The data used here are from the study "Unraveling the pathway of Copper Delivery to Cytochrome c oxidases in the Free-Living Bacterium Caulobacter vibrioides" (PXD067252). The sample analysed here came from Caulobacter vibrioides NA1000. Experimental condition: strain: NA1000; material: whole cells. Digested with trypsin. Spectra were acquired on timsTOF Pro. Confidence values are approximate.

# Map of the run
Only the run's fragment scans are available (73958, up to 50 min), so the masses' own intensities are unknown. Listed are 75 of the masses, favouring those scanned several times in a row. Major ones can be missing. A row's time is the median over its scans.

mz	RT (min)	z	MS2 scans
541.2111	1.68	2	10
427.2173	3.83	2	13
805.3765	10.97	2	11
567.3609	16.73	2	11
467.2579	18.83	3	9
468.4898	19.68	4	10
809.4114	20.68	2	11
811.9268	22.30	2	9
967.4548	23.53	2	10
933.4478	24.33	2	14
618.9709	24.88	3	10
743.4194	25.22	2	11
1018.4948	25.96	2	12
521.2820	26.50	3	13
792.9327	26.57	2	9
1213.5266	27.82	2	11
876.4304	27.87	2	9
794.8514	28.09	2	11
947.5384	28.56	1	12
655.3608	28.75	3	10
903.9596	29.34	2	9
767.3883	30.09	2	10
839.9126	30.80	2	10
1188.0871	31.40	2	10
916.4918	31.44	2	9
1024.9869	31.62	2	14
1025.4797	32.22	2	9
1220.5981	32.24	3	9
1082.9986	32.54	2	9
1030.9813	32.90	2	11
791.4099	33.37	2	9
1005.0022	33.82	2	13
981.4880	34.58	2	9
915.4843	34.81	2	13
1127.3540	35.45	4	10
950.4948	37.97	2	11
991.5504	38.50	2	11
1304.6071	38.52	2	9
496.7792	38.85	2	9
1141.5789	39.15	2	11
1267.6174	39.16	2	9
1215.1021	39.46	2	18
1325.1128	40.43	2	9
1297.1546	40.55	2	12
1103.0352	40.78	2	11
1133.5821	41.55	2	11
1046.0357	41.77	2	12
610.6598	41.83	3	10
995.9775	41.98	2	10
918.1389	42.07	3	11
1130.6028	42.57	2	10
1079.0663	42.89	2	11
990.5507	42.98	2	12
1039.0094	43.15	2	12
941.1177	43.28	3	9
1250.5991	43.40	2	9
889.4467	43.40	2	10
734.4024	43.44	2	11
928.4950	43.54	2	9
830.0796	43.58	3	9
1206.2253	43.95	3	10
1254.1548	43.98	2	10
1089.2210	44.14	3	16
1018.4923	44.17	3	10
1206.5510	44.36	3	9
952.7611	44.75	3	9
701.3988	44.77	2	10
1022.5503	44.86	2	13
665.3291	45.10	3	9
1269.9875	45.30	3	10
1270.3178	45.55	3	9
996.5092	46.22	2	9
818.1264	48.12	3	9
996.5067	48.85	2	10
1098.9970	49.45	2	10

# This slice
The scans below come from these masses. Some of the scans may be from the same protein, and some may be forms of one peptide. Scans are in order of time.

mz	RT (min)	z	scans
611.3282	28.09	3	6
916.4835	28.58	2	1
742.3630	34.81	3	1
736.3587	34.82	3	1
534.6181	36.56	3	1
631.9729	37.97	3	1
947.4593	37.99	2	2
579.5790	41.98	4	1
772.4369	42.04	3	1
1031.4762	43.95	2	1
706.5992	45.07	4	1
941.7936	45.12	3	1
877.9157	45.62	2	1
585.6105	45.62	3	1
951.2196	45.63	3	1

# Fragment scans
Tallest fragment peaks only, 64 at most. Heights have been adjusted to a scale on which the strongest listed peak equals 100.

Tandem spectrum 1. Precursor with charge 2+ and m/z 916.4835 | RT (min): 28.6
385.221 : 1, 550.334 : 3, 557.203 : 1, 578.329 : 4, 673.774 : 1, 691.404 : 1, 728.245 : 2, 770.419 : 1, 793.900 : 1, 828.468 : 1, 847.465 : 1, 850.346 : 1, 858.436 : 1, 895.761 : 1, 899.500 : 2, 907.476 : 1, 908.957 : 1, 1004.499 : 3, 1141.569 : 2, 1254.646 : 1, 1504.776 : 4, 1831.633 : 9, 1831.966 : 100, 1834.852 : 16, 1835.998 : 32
Candidate sequences:
1) VIDHLLHATETEAVQR - fairly high, 90%
Protein: GntR-family transcriptional regulator (CCNA_02904, A0A0H3CAZ4)
Peaks accounted for: 385.22 (y3-17), 550.33 (a5), 578.33 (b5), 691.40 (b6), 828.47 (b7), 858.44 (y15-17(2+)), 899.50 (b8), 907.48 (precursor-18(2+)), 1004.50 (y9), 1141.57 (y10), 1254.65 (y11), 1504.78 (y13), 1831.97 (precursor)

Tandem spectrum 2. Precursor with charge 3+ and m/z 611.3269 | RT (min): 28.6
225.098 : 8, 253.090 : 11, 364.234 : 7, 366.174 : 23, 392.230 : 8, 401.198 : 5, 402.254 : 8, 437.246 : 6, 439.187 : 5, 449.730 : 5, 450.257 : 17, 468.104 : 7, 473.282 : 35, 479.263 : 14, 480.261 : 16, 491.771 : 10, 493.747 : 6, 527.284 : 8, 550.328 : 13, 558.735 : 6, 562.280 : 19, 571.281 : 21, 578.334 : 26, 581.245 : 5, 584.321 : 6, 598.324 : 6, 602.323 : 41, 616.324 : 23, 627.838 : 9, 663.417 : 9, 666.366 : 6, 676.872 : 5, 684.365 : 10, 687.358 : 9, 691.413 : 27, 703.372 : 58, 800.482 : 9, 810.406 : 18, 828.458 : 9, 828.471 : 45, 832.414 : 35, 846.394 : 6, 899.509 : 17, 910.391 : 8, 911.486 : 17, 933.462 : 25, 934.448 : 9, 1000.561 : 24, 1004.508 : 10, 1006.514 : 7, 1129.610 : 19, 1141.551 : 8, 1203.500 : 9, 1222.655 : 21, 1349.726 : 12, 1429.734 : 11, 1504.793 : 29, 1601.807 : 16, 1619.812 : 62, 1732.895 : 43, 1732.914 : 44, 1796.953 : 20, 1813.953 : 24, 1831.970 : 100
Same neutral mass as scan 1, in a different charge state and at about the same time. The peaks in common include scan 1's b5, b6, b7, b8, y9, y10 and y13.
Candidate sequences:
1) VIDHLLHATETEAVQR - high, 99%
Protein: GntR-family transcriptional regulator (CCNA_02904, A0A0H3CAZ4)
Peaks accounted for: 225.10 (int(DH-28)), 253.09 (int(DH)), 364.23 (int(HLL)), 366.17 (int(IDH)), 450.26 (b8(2+)), 473.28 (y4), 479.26 (int(IDHL)), 491.77 (b9-18(2+)), 493.75 (y9-18(2+)), 562.28 (y10-18(2+)), 571.28 (y10(2+)), 578.33 (b5), 584.32 (y5-18), 602.32 (y5), 663.42 (a6), 684.37 (y12(2+)), 691.41 (b6), 703.37 (y6), 800.48 (a7), 810.41 (y14(2+)), 828.47 (b7), 832.41 (y7), 899.51 (b8), 933.46 (y8), 1000.56 (b9), 1004.51 (y9), 1129.61 (b10), 1141.55 (y10), 1349.73 (y12-18), 1504.79 (y13), 1601.81 (y14-18), 1619.81 (y14), 1732.90 (y15), 1831.97 (precursor)

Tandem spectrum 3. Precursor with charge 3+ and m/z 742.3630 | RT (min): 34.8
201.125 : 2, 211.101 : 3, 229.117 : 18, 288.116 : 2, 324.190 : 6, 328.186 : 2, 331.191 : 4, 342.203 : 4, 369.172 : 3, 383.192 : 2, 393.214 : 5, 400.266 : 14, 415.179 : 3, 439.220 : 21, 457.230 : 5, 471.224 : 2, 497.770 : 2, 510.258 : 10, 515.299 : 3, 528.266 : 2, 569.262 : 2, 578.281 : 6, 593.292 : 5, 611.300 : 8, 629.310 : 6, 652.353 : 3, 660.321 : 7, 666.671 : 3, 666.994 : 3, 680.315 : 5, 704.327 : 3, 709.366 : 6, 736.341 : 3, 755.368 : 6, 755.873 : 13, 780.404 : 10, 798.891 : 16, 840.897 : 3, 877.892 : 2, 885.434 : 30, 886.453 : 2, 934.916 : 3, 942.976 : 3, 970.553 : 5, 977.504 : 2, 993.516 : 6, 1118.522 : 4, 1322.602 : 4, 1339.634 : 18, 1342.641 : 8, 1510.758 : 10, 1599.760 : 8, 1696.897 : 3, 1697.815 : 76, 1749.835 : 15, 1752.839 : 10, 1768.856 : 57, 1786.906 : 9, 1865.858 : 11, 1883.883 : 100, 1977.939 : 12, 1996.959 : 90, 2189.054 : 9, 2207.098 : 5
Candidate sequences:
1) EVLDATSGLWC[Carbamidomethyl]VNAGHDRPK - high, 99%
Protein: Omega-aminotransferase (aptA, Q9A3Q9)
Peaks accounted for: 201.13 (a2), 229.12 (b2), 324.19 (b3-18), 328.19 (int(VLD)), 342.20 (b3), 400.27 (y3), 439.22 (b4-18), 457.23 (b4), 510.26 (b5-18), 515.30 (y4), 528.27 (b5), 611.30 (b6-18), 629.31 (b6), 652.35 (y5), 709.37 (y6), 755.37 (y13(2+)), 780.40 (y7), 798.89 (y14(2+)), 840.90 (y15-17(2+)), 886.45 (b9), 993.52 (y9), 1322.60 (y11-17), 1339.63 (y11), 1697.82 (y15), 1768.86 (y16), 1865.86 (y17-18), 1883.88 (y17), 1996.96 (y18)

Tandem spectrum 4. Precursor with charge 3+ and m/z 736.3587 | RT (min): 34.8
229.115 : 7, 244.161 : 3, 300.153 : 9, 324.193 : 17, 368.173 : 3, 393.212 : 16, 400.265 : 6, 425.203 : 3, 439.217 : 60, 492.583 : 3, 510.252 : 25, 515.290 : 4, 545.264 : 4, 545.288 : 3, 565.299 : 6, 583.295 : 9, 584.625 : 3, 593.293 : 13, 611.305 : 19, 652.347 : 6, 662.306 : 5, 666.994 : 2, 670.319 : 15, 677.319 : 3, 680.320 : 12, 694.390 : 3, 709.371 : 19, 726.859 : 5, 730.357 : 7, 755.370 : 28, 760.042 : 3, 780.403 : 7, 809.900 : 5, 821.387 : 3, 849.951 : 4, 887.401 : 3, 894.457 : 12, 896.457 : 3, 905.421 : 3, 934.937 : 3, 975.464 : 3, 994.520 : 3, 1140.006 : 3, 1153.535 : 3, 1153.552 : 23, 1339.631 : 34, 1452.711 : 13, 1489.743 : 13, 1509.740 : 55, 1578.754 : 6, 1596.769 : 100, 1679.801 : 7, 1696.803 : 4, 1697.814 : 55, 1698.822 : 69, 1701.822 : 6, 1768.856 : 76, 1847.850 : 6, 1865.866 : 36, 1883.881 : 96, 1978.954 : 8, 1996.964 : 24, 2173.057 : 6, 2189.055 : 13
Relative to scan 3, the neutral mass is about 18.01 Da lighter. The peaks in common include scan 3's y5, y6, y7, y11, y15, y16, y17 and y18. Moved by the same mass: that scan's b3 to 324.19, b4 to 439.22, b5 to 510.25, b6 to 611.31.
Candidate sequences:
1) [Glu->pyro-Glu]-EVLDATSGLWC[Carbamidomethyl]VNAGHDRPK - medium, 70%
Protein: Omega-aminotransferase (aptA, Q9A3Q9), if the peptide is right
Peaks accounted for: 244.16 (y2), 300.15 (int(LDA)), 324.19 (b3), 400.27 (y3), 439.22 (b4), 510.25 (b5), 515.29 (y4), 593.29 (b6-18), 611.31 (b6), 652.35 (y5), 670.32 (y11(2+)), 680.32 (b7-18), 709.37 (y6), 726.86 (y12(2+)), 730.36 (precursor-18(3+)), 780.40 (y7), 894.46 (y8), 1153.55 (y10), 1339.63 (y11), 1452.71 (y12), 1509.74 (y13), 1578.75 (y14-18), 1596.77 (y14), 1679.80 (y15-18), 1697.81 (y15), 1698.82 (y15 13C), 1768.86 (y16), 1865.87 (y17-18), 1883.88 (y17), 1978.95 (y18-18), 1996.96 (y18)

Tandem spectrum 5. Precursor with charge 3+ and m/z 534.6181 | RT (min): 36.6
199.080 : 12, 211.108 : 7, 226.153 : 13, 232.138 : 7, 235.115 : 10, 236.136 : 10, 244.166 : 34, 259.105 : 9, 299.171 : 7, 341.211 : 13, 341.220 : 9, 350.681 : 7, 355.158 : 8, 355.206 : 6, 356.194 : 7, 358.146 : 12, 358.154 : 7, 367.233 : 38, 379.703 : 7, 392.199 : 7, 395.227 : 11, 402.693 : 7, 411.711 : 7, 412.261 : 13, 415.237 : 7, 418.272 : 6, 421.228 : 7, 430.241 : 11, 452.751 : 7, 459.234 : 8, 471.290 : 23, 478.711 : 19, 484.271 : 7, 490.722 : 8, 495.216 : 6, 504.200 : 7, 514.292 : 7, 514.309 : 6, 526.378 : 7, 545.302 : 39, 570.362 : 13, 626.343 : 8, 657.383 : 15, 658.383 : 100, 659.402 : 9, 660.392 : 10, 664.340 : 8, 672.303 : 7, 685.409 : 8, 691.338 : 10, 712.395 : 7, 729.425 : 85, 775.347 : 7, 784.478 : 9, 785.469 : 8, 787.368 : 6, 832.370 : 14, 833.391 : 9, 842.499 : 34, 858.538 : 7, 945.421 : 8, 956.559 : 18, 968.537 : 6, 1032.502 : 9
Candidate sequences:
1) GYHGVGFGGISVGGIPK - fairly high, 90%
Protein: Omega-aminotransferase (aptA, Q9A3Q9)
Peaks accounted for: 226.15 (y2-18), 244.17 (y2), 358.15 (b3), 471.29 (y5), 570.36 (y6), 657.38 (y7), 775.35 (b8), 832.37 (b9), 1032.50 (b11)

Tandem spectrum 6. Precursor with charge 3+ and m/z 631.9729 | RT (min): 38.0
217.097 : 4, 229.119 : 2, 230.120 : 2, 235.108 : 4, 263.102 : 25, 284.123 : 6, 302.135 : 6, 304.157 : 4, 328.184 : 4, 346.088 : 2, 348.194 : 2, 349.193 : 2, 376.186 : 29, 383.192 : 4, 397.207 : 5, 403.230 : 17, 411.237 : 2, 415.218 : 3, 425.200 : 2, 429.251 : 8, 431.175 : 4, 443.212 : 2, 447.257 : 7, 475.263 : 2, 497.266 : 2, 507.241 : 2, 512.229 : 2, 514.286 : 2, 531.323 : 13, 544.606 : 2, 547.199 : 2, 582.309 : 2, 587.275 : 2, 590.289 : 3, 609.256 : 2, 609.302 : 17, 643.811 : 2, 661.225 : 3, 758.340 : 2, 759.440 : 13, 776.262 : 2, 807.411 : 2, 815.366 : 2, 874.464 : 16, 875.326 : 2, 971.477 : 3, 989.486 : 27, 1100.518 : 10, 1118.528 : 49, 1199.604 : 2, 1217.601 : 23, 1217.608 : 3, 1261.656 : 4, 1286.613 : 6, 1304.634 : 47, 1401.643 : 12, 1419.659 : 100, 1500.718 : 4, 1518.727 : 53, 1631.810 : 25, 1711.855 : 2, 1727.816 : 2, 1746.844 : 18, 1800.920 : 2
Candidate sequences:
1) FDLVDSVEDDDLKVER - high, 99%
Protein: HesB protein family (CCNA_02088, A0A0H3C9R3)
Peaks accounted for: 229.12 (int(DL)), 235.11 (a2), 263.10 (b2), 284.12 (int(VDS-18)), 302.14 (int(VDS)), 304.16 (y2), 328.18 (int(DLV)), 346.09 (int(DDD)), 348.19 (a3), 376.19 (b3), 403.23 (y3), 415.22 (int(LVDS)), 431.18 (int(DSVE)), 443.21 (int(DLVD)), 447.26 (a4), 475.26 (b4), 531.32 (y4), 544.61 (y14(3+)), 590.29 (b5), 609.30 (y10(2+)), 643.81 (y11-18(2+)), 759.44 (y6), 807.41 (y14-18(2+)), 874.46 (y7), 971.48 (y8-18), 989.49 (y8), 1100.52 (y9-18), 1118.53 (y9), 1199.60 (y10-18), 1217.60 (y10), 1286.61 (y11-18), 1304.63 (y11), 1401.64 (y12-18), 1419.66 (y12), 1500.72 (y13-18), 1518.73 (y13), 1631.81 (y14), 1746.84 (y15)

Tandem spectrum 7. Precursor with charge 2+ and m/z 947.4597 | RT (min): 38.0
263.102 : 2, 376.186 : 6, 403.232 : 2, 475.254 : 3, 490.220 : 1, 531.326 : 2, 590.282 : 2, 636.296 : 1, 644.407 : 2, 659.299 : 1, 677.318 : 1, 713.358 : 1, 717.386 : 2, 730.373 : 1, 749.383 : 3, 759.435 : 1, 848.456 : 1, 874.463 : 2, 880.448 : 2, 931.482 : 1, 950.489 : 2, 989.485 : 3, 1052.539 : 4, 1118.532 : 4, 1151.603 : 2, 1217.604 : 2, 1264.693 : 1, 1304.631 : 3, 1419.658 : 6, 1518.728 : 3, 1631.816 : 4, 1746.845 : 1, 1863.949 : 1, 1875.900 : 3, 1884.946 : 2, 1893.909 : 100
The same neutral mass as scan 6, at another charge and at about the same time. Recurring here: that scan's y8, y9, y10, y11, y12, y13, y14 and y15.
Candidate sequences:
1) FDLVDSVEDDDLKVER - high, 99%
Protein: HesB protein family (CCNA_02088, A0A0H3C9R3)
Peaks accounted for: 263.10 (b2), 376.19 (b3), 403.23 (y3), 475.25 (b4), 531.33 (y4), 590.28 (b5), 644.41 (y5), 659.30 (b6-18), 677.32 (b6), 759.44 (y6), 874.46 (y7), 989.49 (y8), 1118.53 (y9), 1217.60 (y10), 1304.63 (y11), 1419.66 (y12), 1518.73 (y13), 1631.82 (y14), 1746.85 (y15), 1893.91 (precursor)

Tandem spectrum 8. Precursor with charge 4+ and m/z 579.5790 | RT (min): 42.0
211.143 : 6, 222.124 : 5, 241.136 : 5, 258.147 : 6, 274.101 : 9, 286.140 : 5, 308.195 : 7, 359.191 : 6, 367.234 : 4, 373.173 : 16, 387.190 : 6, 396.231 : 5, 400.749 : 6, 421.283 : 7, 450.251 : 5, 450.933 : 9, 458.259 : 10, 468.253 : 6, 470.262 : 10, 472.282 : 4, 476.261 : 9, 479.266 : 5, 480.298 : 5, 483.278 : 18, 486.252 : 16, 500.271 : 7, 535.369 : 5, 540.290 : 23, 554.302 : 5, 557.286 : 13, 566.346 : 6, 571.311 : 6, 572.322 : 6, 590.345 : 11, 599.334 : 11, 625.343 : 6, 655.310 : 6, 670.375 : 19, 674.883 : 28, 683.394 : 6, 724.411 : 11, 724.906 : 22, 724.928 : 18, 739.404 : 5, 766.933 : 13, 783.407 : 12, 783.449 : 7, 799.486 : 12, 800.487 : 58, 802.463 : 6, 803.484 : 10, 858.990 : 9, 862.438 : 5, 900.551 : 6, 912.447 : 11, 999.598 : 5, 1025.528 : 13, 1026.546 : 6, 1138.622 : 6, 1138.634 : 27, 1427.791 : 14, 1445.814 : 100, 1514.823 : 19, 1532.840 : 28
Candidate sequences:
1) VTGDIIALSPPLILEKDHIDR - high, 99%
Protein: Omega-aminotransferase (aptA, Q9A3Q9)
Peaks accounted for: 211.14 (int(PL)), 258.15 (b3), 274.10 (int(TGD)), 286.14 (int(GDI)), 308.20 (int(PPL)), 373.17 (b4), 421.28 (int(PPLI)), 450.25 (y11(3+)), 458.26 (a5), 468.25 (b5-18), 486.25 (b5), 540.29 (y4), 599.33 (b6), 655.31 (y5), 670.38 (b7), 674.88 (y11(2+)), 739.40 (y20(3+)), 766.93 (y13(2+)), 783.41 (y6), 783.45 (b8), 858.99 (y15(2+)), 912.45 (y7), 1025.53 (y8), 1138.62 (y9), 1427.79 (y12-18), 1445.81 (y12), 1514.82 (y13-18), 1532.84 (y13)

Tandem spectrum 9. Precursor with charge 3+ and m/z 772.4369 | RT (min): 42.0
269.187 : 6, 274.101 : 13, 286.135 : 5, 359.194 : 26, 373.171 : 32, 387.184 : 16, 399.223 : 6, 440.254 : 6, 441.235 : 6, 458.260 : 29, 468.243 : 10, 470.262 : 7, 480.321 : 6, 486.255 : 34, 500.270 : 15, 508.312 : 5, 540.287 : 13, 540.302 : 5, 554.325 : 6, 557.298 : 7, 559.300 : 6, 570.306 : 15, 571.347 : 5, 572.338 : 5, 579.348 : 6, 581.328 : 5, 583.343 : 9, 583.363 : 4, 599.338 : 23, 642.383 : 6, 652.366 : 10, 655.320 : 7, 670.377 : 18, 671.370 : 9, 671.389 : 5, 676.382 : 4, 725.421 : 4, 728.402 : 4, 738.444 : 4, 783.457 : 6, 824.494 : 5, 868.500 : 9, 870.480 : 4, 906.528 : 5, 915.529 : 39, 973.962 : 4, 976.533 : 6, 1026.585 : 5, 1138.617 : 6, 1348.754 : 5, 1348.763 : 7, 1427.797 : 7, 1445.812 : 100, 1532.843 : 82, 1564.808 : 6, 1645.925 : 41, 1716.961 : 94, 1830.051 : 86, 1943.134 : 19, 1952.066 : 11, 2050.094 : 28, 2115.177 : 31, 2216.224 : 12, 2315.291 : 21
Same neutral mass as scan 8, in a different charge state and at about the same time. Shared peaks include that scan's b6, b7, b8, y4, y5, y9, y12 and y13.
Candidate sequences:
1) VTGDIIALSPPLILEKDHIDR - high, 99%
Protein: Omega-aminotransferase (aptA, Q9A3Q9)
Peaks accounted for: 274.10 (int(TGD)), 373.17 (b4), 387.18 (int(TGDI)), 399.22 (int(GDII)), 458.26 (a5), 468.24 (b5-18), 486.26 (b5), 540.29 (y4), 571.35 (a6), 581.33 (b6-18), 599.34 (b6), 642.38 (a7), 652.37 (b7-18), 655.32 (y5), 670.38 (b7), 783.46 (b8), 870.48 (b9), 906.53 (y16-18(2+)), 915.53 (y16(2+)), 1138.62 (y9), 1348.75 (y11), 1427.80 (y12-18), 1445.81 (y12), 1532.84 (y13), 1645.93 (y14), 1716.96 (y15), 1830.05 (y16), 1943.13 (y17), 2115.18 (y19), 2216.22 (y20), 2315.29 (precursor)

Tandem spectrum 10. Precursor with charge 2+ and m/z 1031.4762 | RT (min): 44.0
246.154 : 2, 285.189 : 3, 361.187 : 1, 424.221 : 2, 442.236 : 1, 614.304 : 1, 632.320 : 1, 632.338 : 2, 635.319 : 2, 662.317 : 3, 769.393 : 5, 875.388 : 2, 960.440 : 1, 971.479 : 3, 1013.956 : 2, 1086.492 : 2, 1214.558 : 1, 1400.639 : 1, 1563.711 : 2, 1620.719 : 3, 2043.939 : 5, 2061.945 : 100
Candidate sequences:
1) AAGLEGYWQDAMHSLADAR - high, 99%
Protein: Omega-aminotransferase (aptA, Q9A3Q9)
Peaks accounted for: 246.15 (y2), 361.19 (y3), 424.22 (b5-18), 442.24 (b5), 632.34 (y6), 662.32 (b7), 769.39 (y7), 875.39 (y15(2+)), 960.44 (y17(2+)), 971.48 (y9), 1086.49 (y10), 1214.56 (y11), 1400.64 (y12), 1563.71 (y13), 1620.72 (y14), 2061.95 (precursor)

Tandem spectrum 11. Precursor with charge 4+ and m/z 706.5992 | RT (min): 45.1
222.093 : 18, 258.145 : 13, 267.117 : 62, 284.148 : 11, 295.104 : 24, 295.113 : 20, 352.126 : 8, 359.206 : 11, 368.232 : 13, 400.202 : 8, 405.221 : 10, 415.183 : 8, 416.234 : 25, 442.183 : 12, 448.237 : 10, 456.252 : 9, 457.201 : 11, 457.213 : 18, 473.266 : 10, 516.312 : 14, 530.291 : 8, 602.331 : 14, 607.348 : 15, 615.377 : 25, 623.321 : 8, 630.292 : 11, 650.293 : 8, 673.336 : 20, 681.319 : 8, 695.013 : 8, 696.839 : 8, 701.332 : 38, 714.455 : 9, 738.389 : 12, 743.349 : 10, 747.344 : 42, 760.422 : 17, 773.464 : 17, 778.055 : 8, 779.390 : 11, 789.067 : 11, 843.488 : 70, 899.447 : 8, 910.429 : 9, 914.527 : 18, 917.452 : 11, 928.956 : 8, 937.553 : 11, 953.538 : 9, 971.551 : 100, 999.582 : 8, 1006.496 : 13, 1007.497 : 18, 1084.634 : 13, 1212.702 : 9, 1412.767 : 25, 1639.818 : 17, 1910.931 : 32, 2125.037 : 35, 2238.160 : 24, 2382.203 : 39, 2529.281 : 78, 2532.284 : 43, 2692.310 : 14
Candidate sequences:
1) MYFGSLLTGVDHLPHTHGLPGNTC[Carbamidomethyl]AK - fairly high, 90%
Protein: Omega-aminotransferase (aptA, Q9A3Q9)
Peaks accounted for: 258.15 (int(GSL)), 267.12 (a2), 295.11 (b2), 442.18 (b3), 650.29 (y6), 681.32 (b6-18), 747.34 (y7), 899.45 (y9-18), 917.45 (y9), 1006.50 (y19(2+)), 1639.82 (y15), 1910.93 (y18), 2125.04 (y20), 2238.16 (y21), 2382.20 (y23), 2529.28 (y24), 2692.31 (y25)

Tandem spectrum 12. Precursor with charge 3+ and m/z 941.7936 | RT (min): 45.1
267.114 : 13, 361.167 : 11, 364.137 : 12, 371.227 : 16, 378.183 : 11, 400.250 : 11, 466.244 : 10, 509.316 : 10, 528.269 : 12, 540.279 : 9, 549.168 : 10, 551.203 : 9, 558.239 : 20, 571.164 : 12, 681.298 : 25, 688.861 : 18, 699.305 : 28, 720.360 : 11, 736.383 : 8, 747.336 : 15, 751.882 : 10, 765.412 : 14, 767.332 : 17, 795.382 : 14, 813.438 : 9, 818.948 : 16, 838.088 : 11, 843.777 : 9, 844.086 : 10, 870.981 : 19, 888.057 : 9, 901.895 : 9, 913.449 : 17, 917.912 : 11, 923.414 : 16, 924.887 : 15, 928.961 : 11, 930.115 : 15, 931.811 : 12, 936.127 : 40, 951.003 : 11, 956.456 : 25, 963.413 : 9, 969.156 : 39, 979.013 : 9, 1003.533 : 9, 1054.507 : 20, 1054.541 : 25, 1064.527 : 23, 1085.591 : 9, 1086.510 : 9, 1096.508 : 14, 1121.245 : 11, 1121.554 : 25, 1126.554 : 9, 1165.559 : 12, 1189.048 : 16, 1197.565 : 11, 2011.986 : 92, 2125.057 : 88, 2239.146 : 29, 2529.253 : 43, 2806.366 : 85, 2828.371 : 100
The same neutral mass as scan 11, in a different charge state and at about the same time. The peaks in common include scan 11's y7, y20 and y24.
Candidate sequences:
1) MYFGSLLTGVDHLPHTHGLPGNTC[Carbamidomethyl]AK - fairly high, 90%
Protein: Omega-aminotransferase (aptA, Q9A3Q9)
Peaks accounted for: 267.11 (a2), 371.23 (int(GSLL)), 378.18 (y3), 681.30 (b6-18), 699.31 (b6), 747.34 (y7), 751.88 (y14(2+)), 913.45 (b8), 936.13 (precursor-17(3+)), 1054.51 (y10), 2011.99 (y19), 2125.06 (y20), 2529.25 (y24)

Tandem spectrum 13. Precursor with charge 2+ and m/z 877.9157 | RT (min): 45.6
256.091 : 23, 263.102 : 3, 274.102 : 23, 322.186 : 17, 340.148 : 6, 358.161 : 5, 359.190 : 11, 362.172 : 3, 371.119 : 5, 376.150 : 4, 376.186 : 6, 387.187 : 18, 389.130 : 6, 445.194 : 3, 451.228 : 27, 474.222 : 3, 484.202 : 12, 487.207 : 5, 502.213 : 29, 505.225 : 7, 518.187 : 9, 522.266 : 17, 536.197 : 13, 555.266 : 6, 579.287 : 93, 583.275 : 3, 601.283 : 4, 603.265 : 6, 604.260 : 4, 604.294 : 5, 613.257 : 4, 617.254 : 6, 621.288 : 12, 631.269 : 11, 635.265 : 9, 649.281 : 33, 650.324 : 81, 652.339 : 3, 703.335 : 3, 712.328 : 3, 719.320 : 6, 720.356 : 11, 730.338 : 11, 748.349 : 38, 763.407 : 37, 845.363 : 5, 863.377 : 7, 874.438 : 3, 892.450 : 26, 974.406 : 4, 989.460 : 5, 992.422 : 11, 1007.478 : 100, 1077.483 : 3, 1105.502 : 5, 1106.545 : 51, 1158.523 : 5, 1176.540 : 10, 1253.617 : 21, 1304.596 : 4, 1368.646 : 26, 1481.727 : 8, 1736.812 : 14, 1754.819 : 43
Candidate sequences:
1) GSEIDFVDELAGAEFR - high, 99%
Protein: HesB protein family (CCNA_02088, A0A0H3C9R3)
Peaks accounted for: 256.09 (b3-18), 263.10 (int(DF)), 274.10 (b3), 322.19 (y2), 340.15 (int(EID-18)), 358.16 (int(EID)), 359.19 (a4), 362.17 (int(DFV)), 376.19 (int(IDF)), 387.19 (b4), 445.19 (int(SEID)), 451.23 (y3), 484.20 (b5-18), 502.21 (b5), 505.23 (int(EIDF)), 522.27 (y4), 579.29 (y5), 621.29 (a6), 631.27 (b6-18), 649.28 (b6), 650.32 (y6), 720.36 (a7), 730.34 (b7-18), 748.35 (b7), 763.41 (y7), 845.36 (b8-18), 863.38 (b8), 874.44 (y8-18), 892.45 (y8), 974.41 (b9-18), 989.46 (y9-18), 992.42 (b9), 1007.48 (y9), 1105.50 (b10), 1106.55 (y10), 1158.52 (b11-18), 1176.54 (b11), 1253.62 (y11), 1304.60 (b13), 1368.65 (y12), 1481.73 (y13), 1754.82 (precursor)

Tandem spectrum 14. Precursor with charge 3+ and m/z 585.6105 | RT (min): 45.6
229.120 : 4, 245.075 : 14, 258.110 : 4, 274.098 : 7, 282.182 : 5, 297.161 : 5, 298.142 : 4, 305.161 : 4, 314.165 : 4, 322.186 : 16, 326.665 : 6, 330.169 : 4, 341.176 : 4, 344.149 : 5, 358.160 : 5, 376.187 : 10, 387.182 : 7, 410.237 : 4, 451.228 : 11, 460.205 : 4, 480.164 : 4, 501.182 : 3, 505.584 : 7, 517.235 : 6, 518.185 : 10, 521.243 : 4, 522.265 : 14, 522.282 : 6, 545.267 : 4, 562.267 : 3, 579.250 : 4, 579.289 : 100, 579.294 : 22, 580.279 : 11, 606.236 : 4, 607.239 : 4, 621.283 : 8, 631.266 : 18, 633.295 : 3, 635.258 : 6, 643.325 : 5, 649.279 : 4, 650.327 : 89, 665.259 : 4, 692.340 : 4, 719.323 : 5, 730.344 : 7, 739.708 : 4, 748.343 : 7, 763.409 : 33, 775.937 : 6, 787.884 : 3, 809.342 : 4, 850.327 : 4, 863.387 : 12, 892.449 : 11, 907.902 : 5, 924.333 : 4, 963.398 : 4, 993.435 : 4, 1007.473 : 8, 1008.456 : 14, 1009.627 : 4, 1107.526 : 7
The same neutral mass as scan 13, at another charge and at about the same time. The peaks in common include that scan's y2, y3, y4, y5, y6, y7, y8 and y9.
Candidate sequences:
1) GSEIDFVDELAGAEFR - high, 99%
Protein: HesB protein family (CCNA_02088, A0A0H3C9R3)
Peaks accounted for: 229.12 (int(ID)), 245.08 (int(DE)), 258.11 (int(GAE)), 274.10 (b3), 305.16 (y2-17), 322.19 (y2), 358.16 (int(EID)), 376.19 (int(IDF)), 387.18 (b4), 451.23 (y3), 522.27 (y4), 545.27 (y10-17(2+)), 562.27 (y5-17), 579.29 (y5), 621.28 (a6), 631.27 (b6-18), 633.30 (y6-17), 649.28 (b6), 650.33 (y6), 730.34 (b7-18), 748.34 (b7), 763.41 (y7), 863.39 (b8), 892.45 (y8), 1007.47 (y9)

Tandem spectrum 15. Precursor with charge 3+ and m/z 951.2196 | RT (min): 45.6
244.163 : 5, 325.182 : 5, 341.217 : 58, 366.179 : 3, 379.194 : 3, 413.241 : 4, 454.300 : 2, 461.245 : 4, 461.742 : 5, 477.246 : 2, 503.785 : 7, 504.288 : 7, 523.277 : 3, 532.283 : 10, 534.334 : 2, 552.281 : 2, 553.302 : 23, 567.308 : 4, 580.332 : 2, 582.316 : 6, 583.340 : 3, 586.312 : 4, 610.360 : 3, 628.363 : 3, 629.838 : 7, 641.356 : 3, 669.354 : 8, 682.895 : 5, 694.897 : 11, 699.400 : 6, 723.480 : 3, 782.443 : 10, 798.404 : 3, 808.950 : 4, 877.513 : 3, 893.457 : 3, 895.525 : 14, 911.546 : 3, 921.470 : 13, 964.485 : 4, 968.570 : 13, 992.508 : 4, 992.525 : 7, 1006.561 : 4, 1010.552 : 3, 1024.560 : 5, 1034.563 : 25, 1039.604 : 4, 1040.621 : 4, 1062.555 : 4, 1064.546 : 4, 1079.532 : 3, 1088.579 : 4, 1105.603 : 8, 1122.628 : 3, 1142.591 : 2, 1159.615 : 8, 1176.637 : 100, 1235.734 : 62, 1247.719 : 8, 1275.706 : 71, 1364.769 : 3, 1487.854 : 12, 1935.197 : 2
Candidate sequences:
1) IVALHDASNIAAVIVEPVAGSTGVLIPPK - high, 99%
Protein: Omega-aminotransferase (aptA, Q9A3Q9)
Peaks accounted for: 244.16 (y2), 325.18 (b6(2+)), 341.22 (y3), 366.18 (int(LHD)), 454.30 (y4), 461.25 (b9(2+)), 534.33 (b5), 553.30 (b11(2+)), 629.84 (b13-17(2+)), 682.90 (y14(2+)), 694.90 (b14(2+)), 723.48 (y7), 808.95 (b16(2+)), 911.55 (y9), 921.47 (b9), 968.57 (y10), 1006.56 (a10), 1034.56 (b10), 1039.60 (y11), 1088.58 (b11-17), 1105.60 (b11), 1159.62 (b12-17), 1176.64 (b12), 1235.73 (y13), 1247.72 (b26-17(2+)), 1275.71 (b13), 1364.77 (y14), 1487.85 (b15)

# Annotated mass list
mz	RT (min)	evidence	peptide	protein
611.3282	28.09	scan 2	VIDHLLHATETEAVQR	GntR-family transcriptional regulator (A0A0H3CAZ4)
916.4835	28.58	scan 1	VIDHLLHATETEAVQR	GntR-family transcriptional regulator (A0A0H3CAZ4)
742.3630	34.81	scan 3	EVLDATSGLWC[Carbamidomethyl]VNAGHDRPK	aptA
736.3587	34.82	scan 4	[Glu->pyro-Glu]-EVLDATSGLWC[Carbamidomethyl]VNAGHDRPK (uncertain)	aptA, if the peptide is right
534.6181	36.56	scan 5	GYHGVGFGGISVGGIPK	aptA
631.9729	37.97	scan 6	FDLVDSVEDDDLKVER	HesB protein family (A0A0H3C9R3)
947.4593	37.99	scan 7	FDLVDSVEDDDLKVER	HesB protein family (A0A0H3C9R3)
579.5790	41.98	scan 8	VTGDIIALSPPLILEKDHIDR	aptA
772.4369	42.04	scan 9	VTGDIIALSPPLILEKDHIDR	aptA
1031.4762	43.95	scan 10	AAGLEGYWQDAMHSLADAR	aptA
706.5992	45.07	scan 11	MYFGSLLTGVDHLPHTHGLPGNTC[Carbamidomethyl]AK	aptA
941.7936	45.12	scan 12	MYFGSLLTGVDHLPHTHGLPGNTC[Carbamidomethyl]AK	aptA
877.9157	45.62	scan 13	GSEIDFVDELAGAEFR	HesB protein family (A0A0H3C9R3)
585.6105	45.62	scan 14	GSEIDFVDELAGAEFR	HesB protein family (A0A0H3C9R3)
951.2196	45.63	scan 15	IVALHDASNIAAVIVEPVAGSTGVLIPPK	aptA

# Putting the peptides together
- Scans 3, 5, 8, 9, 10, 11, 12 and 15: 6 peptides of Omega-aminotransferase (aptA, Q9A3Q9). These scans cover residues 44-63, 144-160, 163-188, 204-232, 345-363 and 406-426 of its 439 residues. Scan 4 may belong here too.
- Scans 6, 7, 13 and 14: 2 peptides of HesB protein family (CCNA_02088, A0A0H3C9R3). These scans cover residues 45-60 and 77-92 of its 110 residues.